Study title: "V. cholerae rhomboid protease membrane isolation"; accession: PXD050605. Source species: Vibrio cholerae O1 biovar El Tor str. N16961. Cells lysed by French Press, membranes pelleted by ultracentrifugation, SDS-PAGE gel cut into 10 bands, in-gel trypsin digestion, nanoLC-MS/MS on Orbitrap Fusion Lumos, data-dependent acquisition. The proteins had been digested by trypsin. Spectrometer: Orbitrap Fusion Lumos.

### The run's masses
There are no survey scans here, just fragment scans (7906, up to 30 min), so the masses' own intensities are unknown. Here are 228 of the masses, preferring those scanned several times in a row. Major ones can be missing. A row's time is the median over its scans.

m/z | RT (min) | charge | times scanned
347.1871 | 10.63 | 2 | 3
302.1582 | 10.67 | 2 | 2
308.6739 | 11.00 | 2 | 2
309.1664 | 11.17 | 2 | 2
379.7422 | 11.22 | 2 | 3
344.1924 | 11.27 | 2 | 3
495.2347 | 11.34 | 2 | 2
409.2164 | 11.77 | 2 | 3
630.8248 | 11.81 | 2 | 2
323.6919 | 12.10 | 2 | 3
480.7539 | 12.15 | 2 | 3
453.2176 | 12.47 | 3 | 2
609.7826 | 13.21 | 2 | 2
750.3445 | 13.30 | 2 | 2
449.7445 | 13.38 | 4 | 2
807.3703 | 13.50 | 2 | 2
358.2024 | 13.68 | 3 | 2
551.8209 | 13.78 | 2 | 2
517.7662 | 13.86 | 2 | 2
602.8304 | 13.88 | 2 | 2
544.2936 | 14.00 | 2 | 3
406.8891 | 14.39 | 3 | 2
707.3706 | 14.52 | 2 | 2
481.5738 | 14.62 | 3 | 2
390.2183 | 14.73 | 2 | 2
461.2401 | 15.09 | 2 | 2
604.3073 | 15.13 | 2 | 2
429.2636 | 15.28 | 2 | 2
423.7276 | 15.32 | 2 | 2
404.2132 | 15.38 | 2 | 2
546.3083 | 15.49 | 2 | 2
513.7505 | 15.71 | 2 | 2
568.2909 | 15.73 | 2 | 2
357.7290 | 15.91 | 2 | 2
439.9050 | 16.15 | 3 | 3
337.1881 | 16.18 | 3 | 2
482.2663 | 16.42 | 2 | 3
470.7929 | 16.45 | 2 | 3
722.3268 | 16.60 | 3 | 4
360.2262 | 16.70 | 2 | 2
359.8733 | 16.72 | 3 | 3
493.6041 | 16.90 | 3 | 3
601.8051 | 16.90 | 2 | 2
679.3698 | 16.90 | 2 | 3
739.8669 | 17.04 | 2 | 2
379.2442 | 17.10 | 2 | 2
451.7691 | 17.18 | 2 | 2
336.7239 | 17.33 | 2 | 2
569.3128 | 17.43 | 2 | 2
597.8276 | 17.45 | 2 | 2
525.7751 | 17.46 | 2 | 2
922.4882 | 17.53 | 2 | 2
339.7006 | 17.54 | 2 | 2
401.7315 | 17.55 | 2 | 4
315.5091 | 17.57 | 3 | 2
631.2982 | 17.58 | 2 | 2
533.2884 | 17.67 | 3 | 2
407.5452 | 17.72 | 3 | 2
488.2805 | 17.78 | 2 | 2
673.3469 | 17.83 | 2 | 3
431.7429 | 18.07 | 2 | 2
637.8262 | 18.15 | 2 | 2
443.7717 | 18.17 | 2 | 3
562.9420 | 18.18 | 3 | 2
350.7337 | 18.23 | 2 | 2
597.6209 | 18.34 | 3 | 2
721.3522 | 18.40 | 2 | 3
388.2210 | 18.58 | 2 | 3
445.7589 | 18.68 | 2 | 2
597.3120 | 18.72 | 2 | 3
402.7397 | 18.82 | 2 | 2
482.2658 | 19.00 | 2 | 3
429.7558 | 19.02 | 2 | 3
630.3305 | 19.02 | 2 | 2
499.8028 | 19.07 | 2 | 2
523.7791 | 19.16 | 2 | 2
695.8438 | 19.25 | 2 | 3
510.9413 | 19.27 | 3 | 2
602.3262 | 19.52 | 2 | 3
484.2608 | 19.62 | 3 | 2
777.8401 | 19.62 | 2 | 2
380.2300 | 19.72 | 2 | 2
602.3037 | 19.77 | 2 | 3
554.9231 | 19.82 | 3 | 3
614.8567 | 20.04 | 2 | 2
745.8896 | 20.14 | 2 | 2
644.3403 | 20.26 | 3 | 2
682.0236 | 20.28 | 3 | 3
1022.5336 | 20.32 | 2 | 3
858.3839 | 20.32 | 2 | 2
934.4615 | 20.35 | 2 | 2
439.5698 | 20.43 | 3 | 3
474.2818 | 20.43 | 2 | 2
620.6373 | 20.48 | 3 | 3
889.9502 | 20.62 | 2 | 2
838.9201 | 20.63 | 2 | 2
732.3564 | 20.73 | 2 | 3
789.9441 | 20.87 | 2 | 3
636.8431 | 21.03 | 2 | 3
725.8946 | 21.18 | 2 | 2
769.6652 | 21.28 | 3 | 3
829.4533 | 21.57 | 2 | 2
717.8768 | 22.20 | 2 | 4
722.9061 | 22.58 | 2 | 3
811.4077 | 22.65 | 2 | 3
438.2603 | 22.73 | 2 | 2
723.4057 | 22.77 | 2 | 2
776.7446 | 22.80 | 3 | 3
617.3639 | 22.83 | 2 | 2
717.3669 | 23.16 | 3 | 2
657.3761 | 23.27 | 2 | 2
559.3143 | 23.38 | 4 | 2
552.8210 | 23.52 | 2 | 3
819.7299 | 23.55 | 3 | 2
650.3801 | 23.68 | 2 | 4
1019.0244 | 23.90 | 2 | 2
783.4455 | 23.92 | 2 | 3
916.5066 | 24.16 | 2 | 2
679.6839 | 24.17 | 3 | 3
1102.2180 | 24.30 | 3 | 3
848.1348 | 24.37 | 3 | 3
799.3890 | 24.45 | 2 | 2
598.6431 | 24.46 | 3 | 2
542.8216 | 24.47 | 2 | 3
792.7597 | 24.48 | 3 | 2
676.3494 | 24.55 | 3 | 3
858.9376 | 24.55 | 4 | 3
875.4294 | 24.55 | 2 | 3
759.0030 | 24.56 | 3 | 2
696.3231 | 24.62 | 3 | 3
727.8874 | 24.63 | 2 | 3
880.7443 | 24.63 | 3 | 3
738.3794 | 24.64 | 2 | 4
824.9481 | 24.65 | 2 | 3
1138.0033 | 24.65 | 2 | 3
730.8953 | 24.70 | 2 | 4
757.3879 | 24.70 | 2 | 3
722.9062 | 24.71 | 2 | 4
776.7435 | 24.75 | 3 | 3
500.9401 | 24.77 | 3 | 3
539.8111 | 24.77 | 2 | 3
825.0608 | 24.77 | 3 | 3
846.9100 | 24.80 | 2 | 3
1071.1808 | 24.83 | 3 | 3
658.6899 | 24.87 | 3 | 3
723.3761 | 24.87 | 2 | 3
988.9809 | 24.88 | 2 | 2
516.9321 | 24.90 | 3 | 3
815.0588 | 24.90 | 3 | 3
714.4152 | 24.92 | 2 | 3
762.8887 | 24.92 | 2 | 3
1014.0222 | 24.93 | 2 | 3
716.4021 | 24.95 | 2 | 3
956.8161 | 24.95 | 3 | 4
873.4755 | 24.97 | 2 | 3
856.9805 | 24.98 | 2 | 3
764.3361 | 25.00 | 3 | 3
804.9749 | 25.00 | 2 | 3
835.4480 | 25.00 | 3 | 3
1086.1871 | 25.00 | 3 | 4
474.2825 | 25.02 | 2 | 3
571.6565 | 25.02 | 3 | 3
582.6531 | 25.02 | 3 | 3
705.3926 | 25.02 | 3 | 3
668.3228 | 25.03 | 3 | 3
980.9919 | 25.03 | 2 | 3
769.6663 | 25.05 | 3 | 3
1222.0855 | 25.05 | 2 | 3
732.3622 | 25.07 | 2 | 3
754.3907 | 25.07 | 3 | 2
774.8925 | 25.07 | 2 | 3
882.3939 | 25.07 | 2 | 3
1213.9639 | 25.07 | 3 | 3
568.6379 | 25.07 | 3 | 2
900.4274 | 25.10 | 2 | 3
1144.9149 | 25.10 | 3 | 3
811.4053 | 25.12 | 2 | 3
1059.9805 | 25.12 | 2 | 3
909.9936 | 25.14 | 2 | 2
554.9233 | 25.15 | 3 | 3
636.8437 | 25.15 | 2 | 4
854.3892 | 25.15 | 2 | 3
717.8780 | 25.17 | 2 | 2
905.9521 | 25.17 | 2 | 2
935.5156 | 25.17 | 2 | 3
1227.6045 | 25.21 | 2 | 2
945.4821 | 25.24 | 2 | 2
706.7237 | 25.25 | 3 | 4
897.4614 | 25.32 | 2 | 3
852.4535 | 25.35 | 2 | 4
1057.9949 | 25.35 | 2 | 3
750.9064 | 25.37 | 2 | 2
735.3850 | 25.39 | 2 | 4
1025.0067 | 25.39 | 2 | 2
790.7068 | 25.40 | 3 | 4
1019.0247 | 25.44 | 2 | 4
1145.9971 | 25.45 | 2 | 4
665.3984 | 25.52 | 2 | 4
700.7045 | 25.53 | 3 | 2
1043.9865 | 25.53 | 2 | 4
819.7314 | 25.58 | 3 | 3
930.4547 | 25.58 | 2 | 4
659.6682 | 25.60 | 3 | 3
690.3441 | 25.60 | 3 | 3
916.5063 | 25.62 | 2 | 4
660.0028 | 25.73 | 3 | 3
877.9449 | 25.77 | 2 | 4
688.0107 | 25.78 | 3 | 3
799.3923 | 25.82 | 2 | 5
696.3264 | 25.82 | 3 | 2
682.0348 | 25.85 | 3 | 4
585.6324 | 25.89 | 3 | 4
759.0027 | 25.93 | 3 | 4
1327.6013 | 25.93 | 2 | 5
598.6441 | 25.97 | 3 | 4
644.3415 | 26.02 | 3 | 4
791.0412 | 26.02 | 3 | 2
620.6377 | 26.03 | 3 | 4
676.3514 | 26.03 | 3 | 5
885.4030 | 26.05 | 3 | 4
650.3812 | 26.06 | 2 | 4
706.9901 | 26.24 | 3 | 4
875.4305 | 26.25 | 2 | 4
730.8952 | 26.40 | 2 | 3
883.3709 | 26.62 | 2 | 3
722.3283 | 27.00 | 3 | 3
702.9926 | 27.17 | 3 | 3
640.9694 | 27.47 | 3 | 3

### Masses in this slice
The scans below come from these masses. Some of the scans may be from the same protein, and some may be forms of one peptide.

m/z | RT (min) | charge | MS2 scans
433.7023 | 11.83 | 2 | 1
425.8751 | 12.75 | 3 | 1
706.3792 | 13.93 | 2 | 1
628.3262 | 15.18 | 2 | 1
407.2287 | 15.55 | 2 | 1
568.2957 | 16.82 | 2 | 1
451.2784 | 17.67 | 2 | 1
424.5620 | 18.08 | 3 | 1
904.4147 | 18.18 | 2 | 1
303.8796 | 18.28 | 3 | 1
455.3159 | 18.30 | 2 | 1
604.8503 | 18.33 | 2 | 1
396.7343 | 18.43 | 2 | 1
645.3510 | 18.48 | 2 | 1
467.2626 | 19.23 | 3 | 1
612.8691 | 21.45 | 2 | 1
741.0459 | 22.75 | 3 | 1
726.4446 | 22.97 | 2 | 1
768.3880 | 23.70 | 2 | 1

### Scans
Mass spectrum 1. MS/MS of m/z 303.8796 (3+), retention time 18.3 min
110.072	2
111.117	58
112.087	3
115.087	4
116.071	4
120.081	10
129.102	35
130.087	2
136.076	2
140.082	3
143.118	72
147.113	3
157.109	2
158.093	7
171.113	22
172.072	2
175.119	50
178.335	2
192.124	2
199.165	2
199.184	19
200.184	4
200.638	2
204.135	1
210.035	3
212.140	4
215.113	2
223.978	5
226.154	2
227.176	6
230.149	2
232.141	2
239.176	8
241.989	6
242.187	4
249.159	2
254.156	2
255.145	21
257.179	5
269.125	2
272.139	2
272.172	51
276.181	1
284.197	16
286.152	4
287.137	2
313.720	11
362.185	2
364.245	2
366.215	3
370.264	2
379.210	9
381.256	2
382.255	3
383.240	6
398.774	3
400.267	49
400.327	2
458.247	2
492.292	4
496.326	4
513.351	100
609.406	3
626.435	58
Proposed peptide: LGLLLKPR
Confidence in the match: 99%
Alternatives: none
Peak annotations:
imm. R-NH3	112.087
a2	143.118
y1-H2O	157.109
y1-NH3	158.093
b2	171.113
y1	175.119
y3-NH3 2+	192.124
y3 2+	200.638
int KP	226.154
int LL	227.176
int LK	242.187
y2-NH3	255.145
y4 2+	257.179
y2	272.172
b3	284.197
y5 2+	313.720
y6 2+	370.264
y3-H2O	382.255
y3-NH3	383.240
y7 2+	398.774
y3	400.267
y4-NH3	496.326
y4	513.351
y5-NH3	609.406
y5	626.435

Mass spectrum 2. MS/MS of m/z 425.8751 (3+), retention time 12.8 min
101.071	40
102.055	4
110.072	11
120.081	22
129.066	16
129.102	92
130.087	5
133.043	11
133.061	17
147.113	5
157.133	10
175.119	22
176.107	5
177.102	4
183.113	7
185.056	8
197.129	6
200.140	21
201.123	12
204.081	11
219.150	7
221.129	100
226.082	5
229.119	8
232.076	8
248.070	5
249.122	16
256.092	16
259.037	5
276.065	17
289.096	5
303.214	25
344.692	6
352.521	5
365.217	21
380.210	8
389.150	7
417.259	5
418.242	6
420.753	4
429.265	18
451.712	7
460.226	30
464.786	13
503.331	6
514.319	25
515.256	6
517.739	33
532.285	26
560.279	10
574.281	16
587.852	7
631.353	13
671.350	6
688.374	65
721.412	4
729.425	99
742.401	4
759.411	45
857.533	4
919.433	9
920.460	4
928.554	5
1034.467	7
Proposed peptide: GALDC[Carbamidomethyl]AGVNDRK
Confidence in the match: 99%
Alternatives: none
Peak annotations:
a2	101.071
b2	129.066
y1-H2O	129.102
y1-NH3	130.087
imm. C(cam)	133.043
y1	147.113
int C[Carbamidomethyl]AG	289.096
y2	303.214
y6 2+	344.692
y7 2+	380.210
int LDC[Carbamidomethyl]	389.150
y3	418.242
y8-NH3 2+	451.712
y8 2+	460.226
y4-NH3	515.256
y9 2+	517.739
y4	532.285
y10 2+	574.281
y5	631.353
y6-NH3	671.350
y6	688.374
y7	759.411
y9	1034.467

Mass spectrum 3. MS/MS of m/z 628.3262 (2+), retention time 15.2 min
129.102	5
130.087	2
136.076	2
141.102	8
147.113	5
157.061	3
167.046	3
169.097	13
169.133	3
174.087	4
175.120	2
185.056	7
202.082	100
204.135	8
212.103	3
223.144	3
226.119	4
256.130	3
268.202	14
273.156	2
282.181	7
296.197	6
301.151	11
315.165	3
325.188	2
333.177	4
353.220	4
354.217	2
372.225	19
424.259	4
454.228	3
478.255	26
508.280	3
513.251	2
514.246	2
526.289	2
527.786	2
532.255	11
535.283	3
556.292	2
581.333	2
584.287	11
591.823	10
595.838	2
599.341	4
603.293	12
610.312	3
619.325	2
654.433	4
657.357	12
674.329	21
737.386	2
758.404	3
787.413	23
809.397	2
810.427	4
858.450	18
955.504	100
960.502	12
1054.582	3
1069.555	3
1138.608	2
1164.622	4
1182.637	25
Proposed peptide: SNVPALAAC[Carbamidomethyl]PQK
Confidence in the match: 99%
Alternatives: none
Peak annotations:
y1-H2O	129.102
y1-NH3	130.087
int PA-CO	141.102
y1	147.113
int PA	169.097
a2	174.087
b2-NH3	185.056
b2	202.082
int PQ	226.119
a3	273.156
int PAL	282.181
b3	301.151
int PALA	353.220
y3-H2O	354.217
y3	372.225
int PALAA	424.259
y9 2+	478.255
y4-H2O	514.246
y10 2+	527.786
y4	532.255
int PALAAC[Carbamidomethyl]	584.287
y5	603.293
parent-H2O 2+	619.325
y6	674.329
y7	787.413
y8	858.450
y9	955.504

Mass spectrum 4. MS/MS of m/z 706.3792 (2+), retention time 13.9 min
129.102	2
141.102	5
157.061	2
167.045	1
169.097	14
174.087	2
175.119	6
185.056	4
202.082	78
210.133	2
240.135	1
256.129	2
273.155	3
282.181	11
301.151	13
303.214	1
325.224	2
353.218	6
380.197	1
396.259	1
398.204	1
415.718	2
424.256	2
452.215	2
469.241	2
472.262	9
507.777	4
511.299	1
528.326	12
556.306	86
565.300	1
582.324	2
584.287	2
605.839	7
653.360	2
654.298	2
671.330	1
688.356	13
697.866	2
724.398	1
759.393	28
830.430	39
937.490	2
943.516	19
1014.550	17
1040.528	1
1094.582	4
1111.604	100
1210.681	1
Compared with scan 3, the neutral mass is about 156.11 Da heavier. Recurring here: scan 3's b2 and b3. Shifted by that mass: that scan's y1 to 303.214 (y2 here), y3 to 528.326 (y4 here), y4 to 688.356 (y5 here), y5 to 759.393 (y6 here), y6 to 830.430 (y7 here).
Proposed peptide: SNVPALAAC[Carbamidomethyl]PQKR
Confidence in the match: 99%
Alternatives: none
Peak annotations:
int PA-CO	141.102
int PA	169.097
a2	174.087
y1	175.119
b2-NH3	185.056
b2	202.082
a3	273.155
int PAL	282.181
b3	301.151
y2	303.214
int PALA	353.218
y6 2+	380.197
b4	398.204
y7 2+	415.718
int PALAA	424.256
b5-NH3	452.215
b5	469.241
y8 2+	472.262
y9 2+	507.777
y4-NH3	511.299
y4	528.326
y10 2+	556.306
b6-NH3	565.300
b6	582.324
int PALAAC[Carbamidomethyl]	584.287
y11 2+	605.839
b7	653.360
y5-NH3	671.330
y5	688.356
parent-NH3 2+	697.866
b8	724.398
y6	759.393
y7	830.430
y8	943.516
y9	1014.550
y10-NH3	1094.582
y10	1111.604
y11	1210.681

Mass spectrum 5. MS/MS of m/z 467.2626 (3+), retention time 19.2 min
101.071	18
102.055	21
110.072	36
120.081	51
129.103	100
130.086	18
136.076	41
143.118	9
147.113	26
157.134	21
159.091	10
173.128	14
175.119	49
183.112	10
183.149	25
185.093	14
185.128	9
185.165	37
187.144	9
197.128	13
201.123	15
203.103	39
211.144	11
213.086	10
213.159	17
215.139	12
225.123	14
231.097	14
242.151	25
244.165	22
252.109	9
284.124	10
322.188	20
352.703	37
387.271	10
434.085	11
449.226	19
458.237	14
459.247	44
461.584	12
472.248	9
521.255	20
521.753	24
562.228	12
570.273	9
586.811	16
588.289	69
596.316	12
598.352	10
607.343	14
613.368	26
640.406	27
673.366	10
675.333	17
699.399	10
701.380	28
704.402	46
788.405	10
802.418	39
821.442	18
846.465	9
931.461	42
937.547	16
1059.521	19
Proposed peptide: KVLQETIEHFR
Confidence in the match: 99%
Alternatives: none
Peak annotations:
imm. Q	101.071
imm. E	102.055
imm. H	110.072
imm. F	120.081
y1	175.119
b2-NH3	211.144
y2	322.188
y3	459.247
parent-NH3 3+	461.584
y8-H2O 2+	521.255
y8-NH3 2+	521.753
y4-H2O	570.273
y9 2+	586.811
y4	588.289
b5	598.352
b6	699.399
y5	701.380
y6	802.418
y7	931.461
y8	1059.521

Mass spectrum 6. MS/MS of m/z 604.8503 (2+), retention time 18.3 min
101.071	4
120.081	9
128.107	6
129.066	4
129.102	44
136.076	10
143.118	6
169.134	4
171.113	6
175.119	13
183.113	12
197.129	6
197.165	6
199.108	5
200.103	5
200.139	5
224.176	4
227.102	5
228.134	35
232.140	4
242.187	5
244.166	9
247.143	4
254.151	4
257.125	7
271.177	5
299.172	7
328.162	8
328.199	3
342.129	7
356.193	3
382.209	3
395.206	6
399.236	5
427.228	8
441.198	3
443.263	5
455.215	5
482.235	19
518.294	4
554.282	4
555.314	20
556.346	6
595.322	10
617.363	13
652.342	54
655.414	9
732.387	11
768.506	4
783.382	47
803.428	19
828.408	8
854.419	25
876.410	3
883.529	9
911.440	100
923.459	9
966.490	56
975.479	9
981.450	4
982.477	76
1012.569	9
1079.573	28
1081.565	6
Proposed peptide: VPEDIVIAQPK
Confidence in the match: 90%
Alternatives: none
Peak annotations:
imm. Q	101.071
y1-H2O	129.102
a2	169.134
b2	197.129
y2	244.166
b4	441.198
y4	443.263
b5	554.282
y10 2+	555.314
y5	556.346
y6	655.414
y7	768.506
y8	883.529
y9	1012.569
Likely also present: GAVAGAMGISYGR, charge 2, m/z 605.31; its peaks: b2 129.066, y1 175.119, b3 228.134, y2 232.140, b4 299.172, b5 356.193, y3 395.206, b6 427.228, y4 482.235, y5 595.322, y6 652.342, y7 783.382, y8 854.419, y9 911.440, y10 982.477

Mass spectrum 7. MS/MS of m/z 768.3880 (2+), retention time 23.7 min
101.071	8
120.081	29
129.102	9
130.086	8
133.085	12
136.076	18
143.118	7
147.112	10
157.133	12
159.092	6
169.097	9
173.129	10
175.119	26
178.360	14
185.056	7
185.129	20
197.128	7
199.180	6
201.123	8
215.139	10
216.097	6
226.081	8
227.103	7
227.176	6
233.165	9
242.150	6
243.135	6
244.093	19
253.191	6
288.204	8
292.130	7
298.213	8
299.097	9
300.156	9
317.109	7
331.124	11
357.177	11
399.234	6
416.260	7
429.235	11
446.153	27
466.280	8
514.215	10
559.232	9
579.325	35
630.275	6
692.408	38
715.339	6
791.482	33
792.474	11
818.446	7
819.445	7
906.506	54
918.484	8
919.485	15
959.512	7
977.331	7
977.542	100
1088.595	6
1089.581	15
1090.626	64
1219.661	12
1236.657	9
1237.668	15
Proposed peptide: DSNELADVIYQLR
Confidence in the match: 99%
Alternatives: none
Peak annotations:
imm. Q	101.071
imm. Y	136.076
int LA-CO	157.133
y1	175.119
b2-H2O	185.056
int LA	185.129
int EL-CO	215.139
int NE-CO	216.097
int NE-H2O	226.081
int QL	242.150
int EL	243.135
int NE	244.093
y2	288.204
int YQ	292.130
b3-H2O	299.097
int LAD	300.156
b3	317.109
int SNE	331.124
int NEL	357.177
y3-NH3	399.234
y3	416.260
b4	446.153
b5	559.232
y4	579.325
b6	630.275
y5	692.408
y6	791.482
y7	906.506
y8	977.542
y9	1090.626
y10	1219.661

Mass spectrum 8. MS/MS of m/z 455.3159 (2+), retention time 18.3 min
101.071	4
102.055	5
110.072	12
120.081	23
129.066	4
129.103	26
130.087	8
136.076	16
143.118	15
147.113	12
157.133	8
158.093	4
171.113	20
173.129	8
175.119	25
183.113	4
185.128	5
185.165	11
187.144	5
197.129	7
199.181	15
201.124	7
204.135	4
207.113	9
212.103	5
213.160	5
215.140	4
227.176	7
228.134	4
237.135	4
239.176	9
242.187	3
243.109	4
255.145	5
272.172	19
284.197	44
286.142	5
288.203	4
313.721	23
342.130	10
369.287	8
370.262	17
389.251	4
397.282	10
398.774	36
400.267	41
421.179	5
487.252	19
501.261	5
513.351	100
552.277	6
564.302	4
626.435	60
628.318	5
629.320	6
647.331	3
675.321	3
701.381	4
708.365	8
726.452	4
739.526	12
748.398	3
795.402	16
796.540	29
The same neutral mass as scan 1, at another charge and at about the same time. The peaks in common include that scan's y1, y2, y3, y4, y5, y5 2+, y6 2+ and y7 2+.
Proposed peptide: LGLLLKPR
Confidence in the match: 99%
Alternatives: none
Peak annotations:
a2	143.118
y1-NH3	158.093
b2	171.113
y1	175.119
int LL-CO	199.181
int LL	227.176
int LK	242.187
y2-NH3	255.145
y2	272.172
b3	284.197
y5 2+	313.721
a4	369.287
y6 2+	370.262
b4	397.282
y7 2+	398.774
y3	400.267
y4	513.351
y5	626.435
y6	739.526
y7	796.540

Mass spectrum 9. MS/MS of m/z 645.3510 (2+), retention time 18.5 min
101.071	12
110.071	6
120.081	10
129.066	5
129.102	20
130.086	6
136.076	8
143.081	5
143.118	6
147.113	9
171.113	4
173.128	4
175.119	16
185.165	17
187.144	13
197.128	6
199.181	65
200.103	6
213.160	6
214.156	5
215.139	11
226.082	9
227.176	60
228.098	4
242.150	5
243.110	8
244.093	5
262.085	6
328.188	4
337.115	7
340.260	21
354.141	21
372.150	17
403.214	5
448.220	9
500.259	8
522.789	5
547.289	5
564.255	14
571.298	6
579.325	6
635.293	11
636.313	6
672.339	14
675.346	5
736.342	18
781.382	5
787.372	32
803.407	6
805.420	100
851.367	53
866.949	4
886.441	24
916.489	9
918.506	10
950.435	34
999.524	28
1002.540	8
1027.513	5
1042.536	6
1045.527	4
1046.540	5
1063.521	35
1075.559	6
Proposed peptide: LILVDTAGM[Oxidation]GQR
Confidence in the match: 99%
Alternatives: none
Peak annotations:
imm. Q	101.071
y1	175.119
a2	199.181
b2	227.176
int GM[Oxidation]G	262.085
int LVD	328.188
b3	340.260
y5-CH4SO	500.259
y5	564.255
y6-CH4SO	571.298
y6	635.293
y7-CH4SO	672.339
y7	736.342
y8-CH4SO	787.372
y8	851.367
y9-CH4SO	886.441
y9	950.435
y10-CH4SO	999.524
y10	1063.521

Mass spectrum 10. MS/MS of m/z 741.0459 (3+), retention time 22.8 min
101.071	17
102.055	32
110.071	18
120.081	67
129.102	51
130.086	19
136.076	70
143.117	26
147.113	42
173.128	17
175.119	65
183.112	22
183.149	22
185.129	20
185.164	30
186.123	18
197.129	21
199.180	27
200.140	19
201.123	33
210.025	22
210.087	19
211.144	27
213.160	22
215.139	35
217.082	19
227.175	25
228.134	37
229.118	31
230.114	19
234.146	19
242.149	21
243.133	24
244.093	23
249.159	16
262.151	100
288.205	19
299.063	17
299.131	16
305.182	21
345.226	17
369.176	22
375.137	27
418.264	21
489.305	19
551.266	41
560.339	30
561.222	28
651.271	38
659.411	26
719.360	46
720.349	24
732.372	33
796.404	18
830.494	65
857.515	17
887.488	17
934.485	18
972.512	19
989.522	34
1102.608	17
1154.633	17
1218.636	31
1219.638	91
Proposed peptide: unassigned
Part of the spectrum fits: MNEISTQVSELNSQVAALASK, charge 3, m/z 740.71; its peaks: y1 147.113, y2 234.146, y3 305.182, y4 418.264, y5 489.305, y6 560.339, y7 659.411

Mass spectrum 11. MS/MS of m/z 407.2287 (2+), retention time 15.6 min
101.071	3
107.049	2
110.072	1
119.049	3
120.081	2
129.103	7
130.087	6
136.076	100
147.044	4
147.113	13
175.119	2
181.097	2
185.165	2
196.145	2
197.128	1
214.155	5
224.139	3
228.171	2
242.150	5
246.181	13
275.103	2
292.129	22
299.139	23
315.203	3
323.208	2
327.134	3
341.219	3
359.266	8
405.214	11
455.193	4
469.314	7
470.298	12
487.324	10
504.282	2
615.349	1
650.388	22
Proposed peptide: no reliable match

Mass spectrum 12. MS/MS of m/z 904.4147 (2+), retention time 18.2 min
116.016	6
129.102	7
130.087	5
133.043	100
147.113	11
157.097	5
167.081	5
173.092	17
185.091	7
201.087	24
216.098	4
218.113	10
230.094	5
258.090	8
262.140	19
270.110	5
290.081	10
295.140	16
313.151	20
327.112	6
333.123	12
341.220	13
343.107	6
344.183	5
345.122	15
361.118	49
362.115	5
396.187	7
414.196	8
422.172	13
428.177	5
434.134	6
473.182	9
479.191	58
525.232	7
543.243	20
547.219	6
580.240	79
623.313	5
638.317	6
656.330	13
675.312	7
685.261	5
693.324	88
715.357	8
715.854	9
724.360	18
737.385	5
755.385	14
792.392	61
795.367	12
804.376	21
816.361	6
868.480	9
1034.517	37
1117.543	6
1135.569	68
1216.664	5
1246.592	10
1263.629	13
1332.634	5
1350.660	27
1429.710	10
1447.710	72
Proposed peptide: AEC[Carbamidomethyl]PSQTEIVLTGC[Carbamidomethyl]DK
Confidence in the match: 99%
Alternatives: none
Peak annotations:
y1-H2O	129.102
y1-NH3	130.087
imm. C(cam)	133.043
y1	147.113
int PS-CO	157.097
int PS-H2O	167.081
a2	173.092
int PS	185.091
b2	201.087
int SQ	216.098
int C[Carbamidomethyl]P-CO	230.094
int C[Carbamidomethyl]P	258.090
y2	262.140
int EC[Carbamidomethyl]	290.081
int PSQ-H2O	295.140
int PSQ	313.151
int C[Carbamidomethyl]PS-H2O	327.112
a3	333.123
b3-H2O	343.107
int TEI	344.183
int C[Carbamidomethyl]PS	345.122
b3	361.118
int PSQT	414.196
y3	422.172
int TGC[Carbamidomethyl]D	434.134
int C[Carbamidomethyl]PSQ	473.182
y4	479.191
int PSQTE	543.243
y5	580.240
y11-H2O 2+	623.313
int PSQTEI	656.330
y6-H2O	675.312
y6	693.324
y13-H2O 2+	715.357
y13-H2O 2+ iso1	715.854
y13 2+	724.360
y7	792.392
y14-H2O 2+	795.367
y14 2+	804.376
y9	1034.517
y10	1135.569
y11-NH3	1246.592
y11	1263.629
y12	1350.660
y13-H2O	1429.710
y13	1447.710

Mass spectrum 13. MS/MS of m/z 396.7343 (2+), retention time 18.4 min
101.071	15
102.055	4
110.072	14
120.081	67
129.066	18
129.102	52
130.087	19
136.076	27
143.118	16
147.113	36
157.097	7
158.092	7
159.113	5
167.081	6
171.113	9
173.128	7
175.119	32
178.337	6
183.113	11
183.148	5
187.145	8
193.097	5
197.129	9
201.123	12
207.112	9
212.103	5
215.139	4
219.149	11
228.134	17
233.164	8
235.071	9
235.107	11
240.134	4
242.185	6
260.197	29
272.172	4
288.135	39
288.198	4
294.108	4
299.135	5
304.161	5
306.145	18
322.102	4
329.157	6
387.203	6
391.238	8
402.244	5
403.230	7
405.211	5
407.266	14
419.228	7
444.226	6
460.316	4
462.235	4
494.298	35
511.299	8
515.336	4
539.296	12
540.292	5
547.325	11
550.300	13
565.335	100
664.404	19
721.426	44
Proposed peptide: AGVASFIK
Confidence in the match: 99%
Alternatives: none
Peak annotations:
a2	101.071
imm. F	120.081
b2	129.066
y1-H2O	129.102
y1-NH3	130.087
int VA-CO	143.118
y1	147.113
int GV	157.097
int VA	171.113
int SF-CO	207.112
b3	228.134
int SF	235.107
y2-H2O	242.185
y2	260.197
int ASF-H2O	288.135
int ASF	306.145
int VASF	405.211
y3	407.266
int ASFI	419.228
y4	494.298
y5-H2O	547.325
y5	565.335
y6	664.404
y7	721.426
Likely also present: DGRPIVFVER, charge 3, m/z 396.56; its peaks: y1 175.119, y2 304.161, b3 329.157, y3 403.230, b5 539.296, y4 550.300

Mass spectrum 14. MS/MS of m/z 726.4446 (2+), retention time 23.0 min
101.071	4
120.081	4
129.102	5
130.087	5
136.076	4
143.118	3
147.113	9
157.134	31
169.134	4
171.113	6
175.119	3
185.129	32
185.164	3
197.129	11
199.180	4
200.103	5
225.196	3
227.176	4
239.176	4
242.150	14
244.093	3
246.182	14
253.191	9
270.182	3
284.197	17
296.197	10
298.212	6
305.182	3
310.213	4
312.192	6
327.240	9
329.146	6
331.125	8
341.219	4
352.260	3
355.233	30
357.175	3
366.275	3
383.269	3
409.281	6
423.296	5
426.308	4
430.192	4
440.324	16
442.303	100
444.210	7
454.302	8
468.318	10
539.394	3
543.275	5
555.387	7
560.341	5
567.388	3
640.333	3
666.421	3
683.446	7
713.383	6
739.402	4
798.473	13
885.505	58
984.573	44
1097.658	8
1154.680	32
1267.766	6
Proposed peptide: ALLGLVSDQIPVVK
Confidence in the match: 99%
Alternatives: none
Peak annotations:
imm. Q	101.071
y1-H2O	129.102
y1-NH3	130.087
int LG-CO	143.118
y1	147.113
a2	157.134
int PV-CO	169.134
int LG	171.113
b2	185.129
int PV	197.129
int LL-CO	199.180
int LL	227.176
int QI	242.150
int DQ	244.093
y2	246.182
int GLV	270.182
int LLG	284.197
int PVV	296.197
b3	298.212
int IPV	310.213
y3-H2O	327.240
int SDQ	331.125
b4	355.233
int DQI	357.175
int IPVV	409.281
int VSDQ	430.192
a5	440.324
y4	442.303
int SDQI	444.210
b5	468.318
a6	539.394
y5	555.387
b6	567.388
y6-NH3	666.421
y6	683.446
y7	798.473
y8	885.505
y9	984.573
y10	1097.658
y11	1154.680
y12	1267.766

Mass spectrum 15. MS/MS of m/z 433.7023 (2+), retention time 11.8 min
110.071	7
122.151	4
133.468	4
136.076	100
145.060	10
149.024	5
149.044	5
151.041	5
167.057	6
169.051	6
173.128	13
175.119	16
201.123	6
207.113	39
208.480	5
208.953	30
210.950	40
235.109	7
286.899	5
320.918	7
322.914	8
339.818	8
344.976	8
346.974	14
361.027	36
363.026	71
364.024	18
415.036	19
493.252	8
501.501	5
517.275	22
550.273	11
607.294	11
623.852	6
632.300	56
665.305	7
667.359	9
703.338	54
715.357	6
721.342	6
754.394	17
Proposed peptide: YADENVR
Confidence in the match: 98%
Alternatives: none
Peak annotations:
imm. Y	136.076
y1	175.119
a2	207.113
b2	235.109
y4	517.275
y5	632.300
y6	703.338

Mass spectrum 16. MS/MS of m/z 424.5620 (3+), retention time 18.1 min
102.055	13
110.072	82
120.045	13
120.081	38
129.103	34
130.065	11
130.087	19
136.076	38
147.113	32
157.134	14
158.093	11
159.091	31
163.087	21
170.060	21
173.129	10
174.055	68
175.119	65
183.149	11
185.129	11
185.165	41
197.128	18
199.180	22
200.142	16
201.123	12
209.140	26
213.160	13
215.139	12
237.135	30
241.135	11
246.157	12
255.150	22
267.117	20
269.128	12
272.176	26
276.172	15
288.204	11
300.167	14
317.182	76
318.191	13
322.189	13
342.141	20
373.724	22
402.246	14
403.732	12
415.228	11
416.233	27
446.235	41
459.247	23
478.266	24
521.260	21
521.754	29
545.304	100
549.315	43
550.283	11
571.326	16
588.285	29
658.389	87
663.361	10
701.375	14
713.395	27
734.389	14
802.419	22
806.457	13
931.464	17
Compared with scan 5, this peptide measures about 128.10 Da lighter. Shared peaks include that scan's y1, y2, y3, y4, y5, y6 and y7.
Proposed peptide: VLQETIEHFR
Confidence in the match: 99%
Alternatives: none
Peak annotations:
imm. E	102.055
imm. H	110.072
imm. F	120.081
y1-NH3	158.093
y1	175.119
a2	185.165
b2	213.160
y2	322.189
y3	459.247
y8-H2O 2+	521.260
y8-NH3 2+	521.754
y4	588.285
y5	701.375
y6	802.419
y7	931.464

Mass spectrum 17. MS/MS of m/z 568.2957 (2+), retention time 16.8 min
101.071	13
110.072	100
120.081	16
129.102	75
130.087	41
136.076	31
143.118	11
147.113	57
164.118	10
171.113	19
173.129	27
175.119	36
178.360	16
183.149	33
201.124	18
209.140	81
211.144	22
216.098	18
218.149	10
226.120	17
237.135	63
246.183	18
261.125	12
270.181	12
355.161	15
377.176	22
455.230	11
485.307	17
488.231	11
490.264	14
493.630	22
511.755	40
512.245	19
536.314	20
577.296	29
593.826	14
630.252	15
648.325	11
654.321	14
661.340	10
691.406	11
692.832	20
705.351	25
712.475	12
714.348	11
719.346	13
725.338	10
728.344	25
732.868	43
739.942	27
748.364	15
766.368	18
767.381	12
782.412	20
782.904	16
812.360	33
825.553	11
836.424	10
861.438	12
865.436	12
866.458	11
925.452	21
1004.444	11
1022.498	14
Proposed peptide: IPLSGC[Carbamidomethyl]IM[Oxidation]TK
Confidence in the match: 99%
Alternatives: none
Peak annotations:
y1-H2O	129.102
y1-NH3	130.087
y1	147.113
a2	183.149
b2	211.144
y4-H2O	490.264
y9 2+	511.755
y6	725.338
y7-CH4SO	748.364
y7	812.360
y8	925.452
y9	1022.498

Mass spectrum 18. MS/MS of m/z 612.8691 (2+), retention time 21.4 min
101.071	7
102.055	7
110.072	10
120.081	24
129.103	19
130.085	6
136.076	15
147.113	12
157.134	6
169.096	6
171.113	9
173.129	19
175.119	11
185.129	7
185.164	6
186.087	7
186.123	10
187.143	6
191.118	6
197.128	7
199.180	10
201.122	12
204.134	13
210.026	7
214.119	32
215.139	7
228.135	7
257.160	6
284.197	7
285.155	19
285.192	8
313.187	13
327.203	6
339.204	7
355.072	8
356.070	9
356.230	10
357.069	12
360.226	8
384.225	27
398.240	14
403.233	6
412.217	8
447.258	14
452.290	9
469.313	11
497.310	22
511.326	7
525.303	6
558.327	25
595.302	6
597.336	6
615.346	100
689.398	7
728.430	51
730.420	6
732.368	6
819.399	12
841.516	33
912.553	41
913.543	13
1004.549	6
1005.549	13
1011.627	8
Proposed peptide: GGVVALLGPTGVGK
Confidence in the match: 99%
Alternatives: none
Peak annotations:
y1-H2O	129.103
y1-NH3	130.085
y1	147.113
int AL-CO	157.134
int VA	171.113
int AL	185.129
a3	186.123
y2	204.134
b3	214.119
int VAL	284.197
y3-H2O	285.192
b4	313.187
int GVVA	327.203
a5	356.230
y4	360.226
b5	384.225
int PTGVG	412.217
a6	469.313
b6	497.310
y6	558.327
y7-H2O	597.336
y7	615.346
y8	728.430
y9	841.516
y10	912.553
y11	1011.627

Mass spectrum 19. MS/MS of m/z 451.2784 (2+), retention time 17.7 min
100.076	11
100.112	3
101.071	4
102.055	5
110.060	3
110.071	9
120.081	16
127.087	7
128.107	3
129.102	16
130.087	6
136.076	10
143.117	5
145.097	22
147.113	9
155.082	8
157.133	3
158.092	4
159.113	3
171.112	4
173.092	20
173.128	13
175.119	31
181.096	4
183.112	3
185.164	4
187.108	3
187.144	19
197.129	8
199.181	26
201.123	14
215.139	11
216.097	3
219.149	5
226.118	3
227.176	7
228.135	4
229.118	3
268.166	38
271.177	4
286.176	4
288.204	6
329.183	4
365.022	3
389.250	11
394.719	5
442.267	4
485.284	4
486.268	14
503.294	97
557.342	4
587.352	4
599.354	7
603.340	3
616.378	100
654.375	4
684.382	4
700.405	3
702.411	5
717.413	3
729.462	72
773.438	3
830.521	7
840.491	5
Proposed peptide: ATLINTIR
Confidence in the match: 99%
Alternatives: none
Peak annotations:
a2	145.097
b2-H2O	155.082
y1-NH3	158.092
b2	173.092
y1	175.119
int TL-CO	187.144
int TL-H2O	197.129
int LI-CO	199.181
int TL	215.139
int NT	216.097
int LI	227.176
int IN	228.135
b3-H2O	268.166
y2-NH3	271.177
b3	286.176
y2	288.204
int INT	329.183
y3	389.250
int TLIN	442.267
y4-H2O	485.284
y4-NH3	486.268
y4	503.294
y5-NH3	599.354
y5	616.378
y6	729.462

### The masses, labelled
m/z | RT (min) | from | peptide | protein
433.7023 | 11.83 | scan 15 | YADENVR | rplF
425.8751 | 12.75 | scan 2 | GALDC[Carbamidomethyl]AGVNDRK | rpsL
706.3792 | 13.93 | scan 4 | SNVPALAAC[Carbamidomethyl]PQKR | rpsL
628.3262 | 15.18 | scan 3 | SNVPALAAC[Carbamidomethyl]PQK | rpsL
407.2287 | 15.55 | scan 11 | not assigned | -
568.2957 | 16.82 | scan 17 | IPLSGC[Carbamidomethyl]IM[Oxidation]TK | Flagellar biosynthesis protein FlhF (Q9KQD2)
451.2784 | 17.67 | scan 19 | ATLINTIR | Polymerase nucleotidyl transferase domain-containing protein (Q9KSP6)
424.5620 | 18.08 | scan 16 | VLQETIEHFR | Flagellar biosynthesis protein FlhF (Q9KQD2)
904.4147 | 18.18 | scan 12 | AEC[Carbamidomethyl]PSQTEIVLTGC[Carbamidomethyl]DK | rplF
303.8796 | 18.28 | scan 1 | LGLLLKPR | Polymerase nucleotidyl transferase domain-containing protein (Q9KSP6)
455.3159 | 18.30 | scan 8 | LGLLLKPR | Polymerase nucleotidyl transferase domain-containing protein (Q9KSP6)
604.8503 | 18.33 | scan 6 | VPEDIVIAQPK | Flagellar biosynthesis protein FlhF (Q9KQD2)
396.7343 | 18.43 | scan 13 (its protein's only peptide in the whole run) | AGVASFIK | Antitoxin (Q9KMD9) (rests on one peptide)
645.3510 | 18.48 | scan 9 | LILVDTAGM[Oxidation]GQR | Flagellar biosynthesis protein FlhF (Q9KQD2)
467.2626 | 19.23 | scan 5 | KVLQETIEHFR | Flagellar biosynthesis protein FlhF (Q9KQD2)
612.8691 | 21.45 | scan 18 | GGVVALLGPTGVGK | Flagellar biosynthesis protein FlhF (Q9KQD2)
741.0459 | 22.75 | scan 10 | not assigned | -
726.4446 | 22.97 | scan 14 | ALLGLVSDQIPVVK | Flagellar biosynthesis protein FlhF (Q9KQD2)
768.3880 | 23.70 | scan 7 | DSNELADVIYQLR | Flagellar biosynthesis protein FlhF (Q9KQD2)

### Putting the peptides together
- Scans 1, 8 and 19: 2 peptides of Polymerase nucleotidyl transferase domain-containing protein (VC_1210, Q9KSP6). These scans cover residues 80-87 and 227-234 of its 264 residues.
- Scans 2, 3 and 4: 3 peptides of Small ribosomal subunit protein uS12 (rpsL, A5F3L3). These scans cover residues 19-31 and 100-111 of its 124 residues.
- Scans 5, 6, 7, 9, 14, 16, 17 and 18: 8 peptides of Flagellar biosynthesis protein FlhF (VC_2068, Q9KQD2). These scans cover residues 262-275, 282-295, 347-359, 363-374, 406-416, 418-427 and 457-467 of its 495 residues.
- Scans 12 and 15: 2 peptides of Large ribosomal subunit protein uL6 (rplF, Q9KNZ9). These scans cover residues 123-138 and 164-170 of its 177 residues.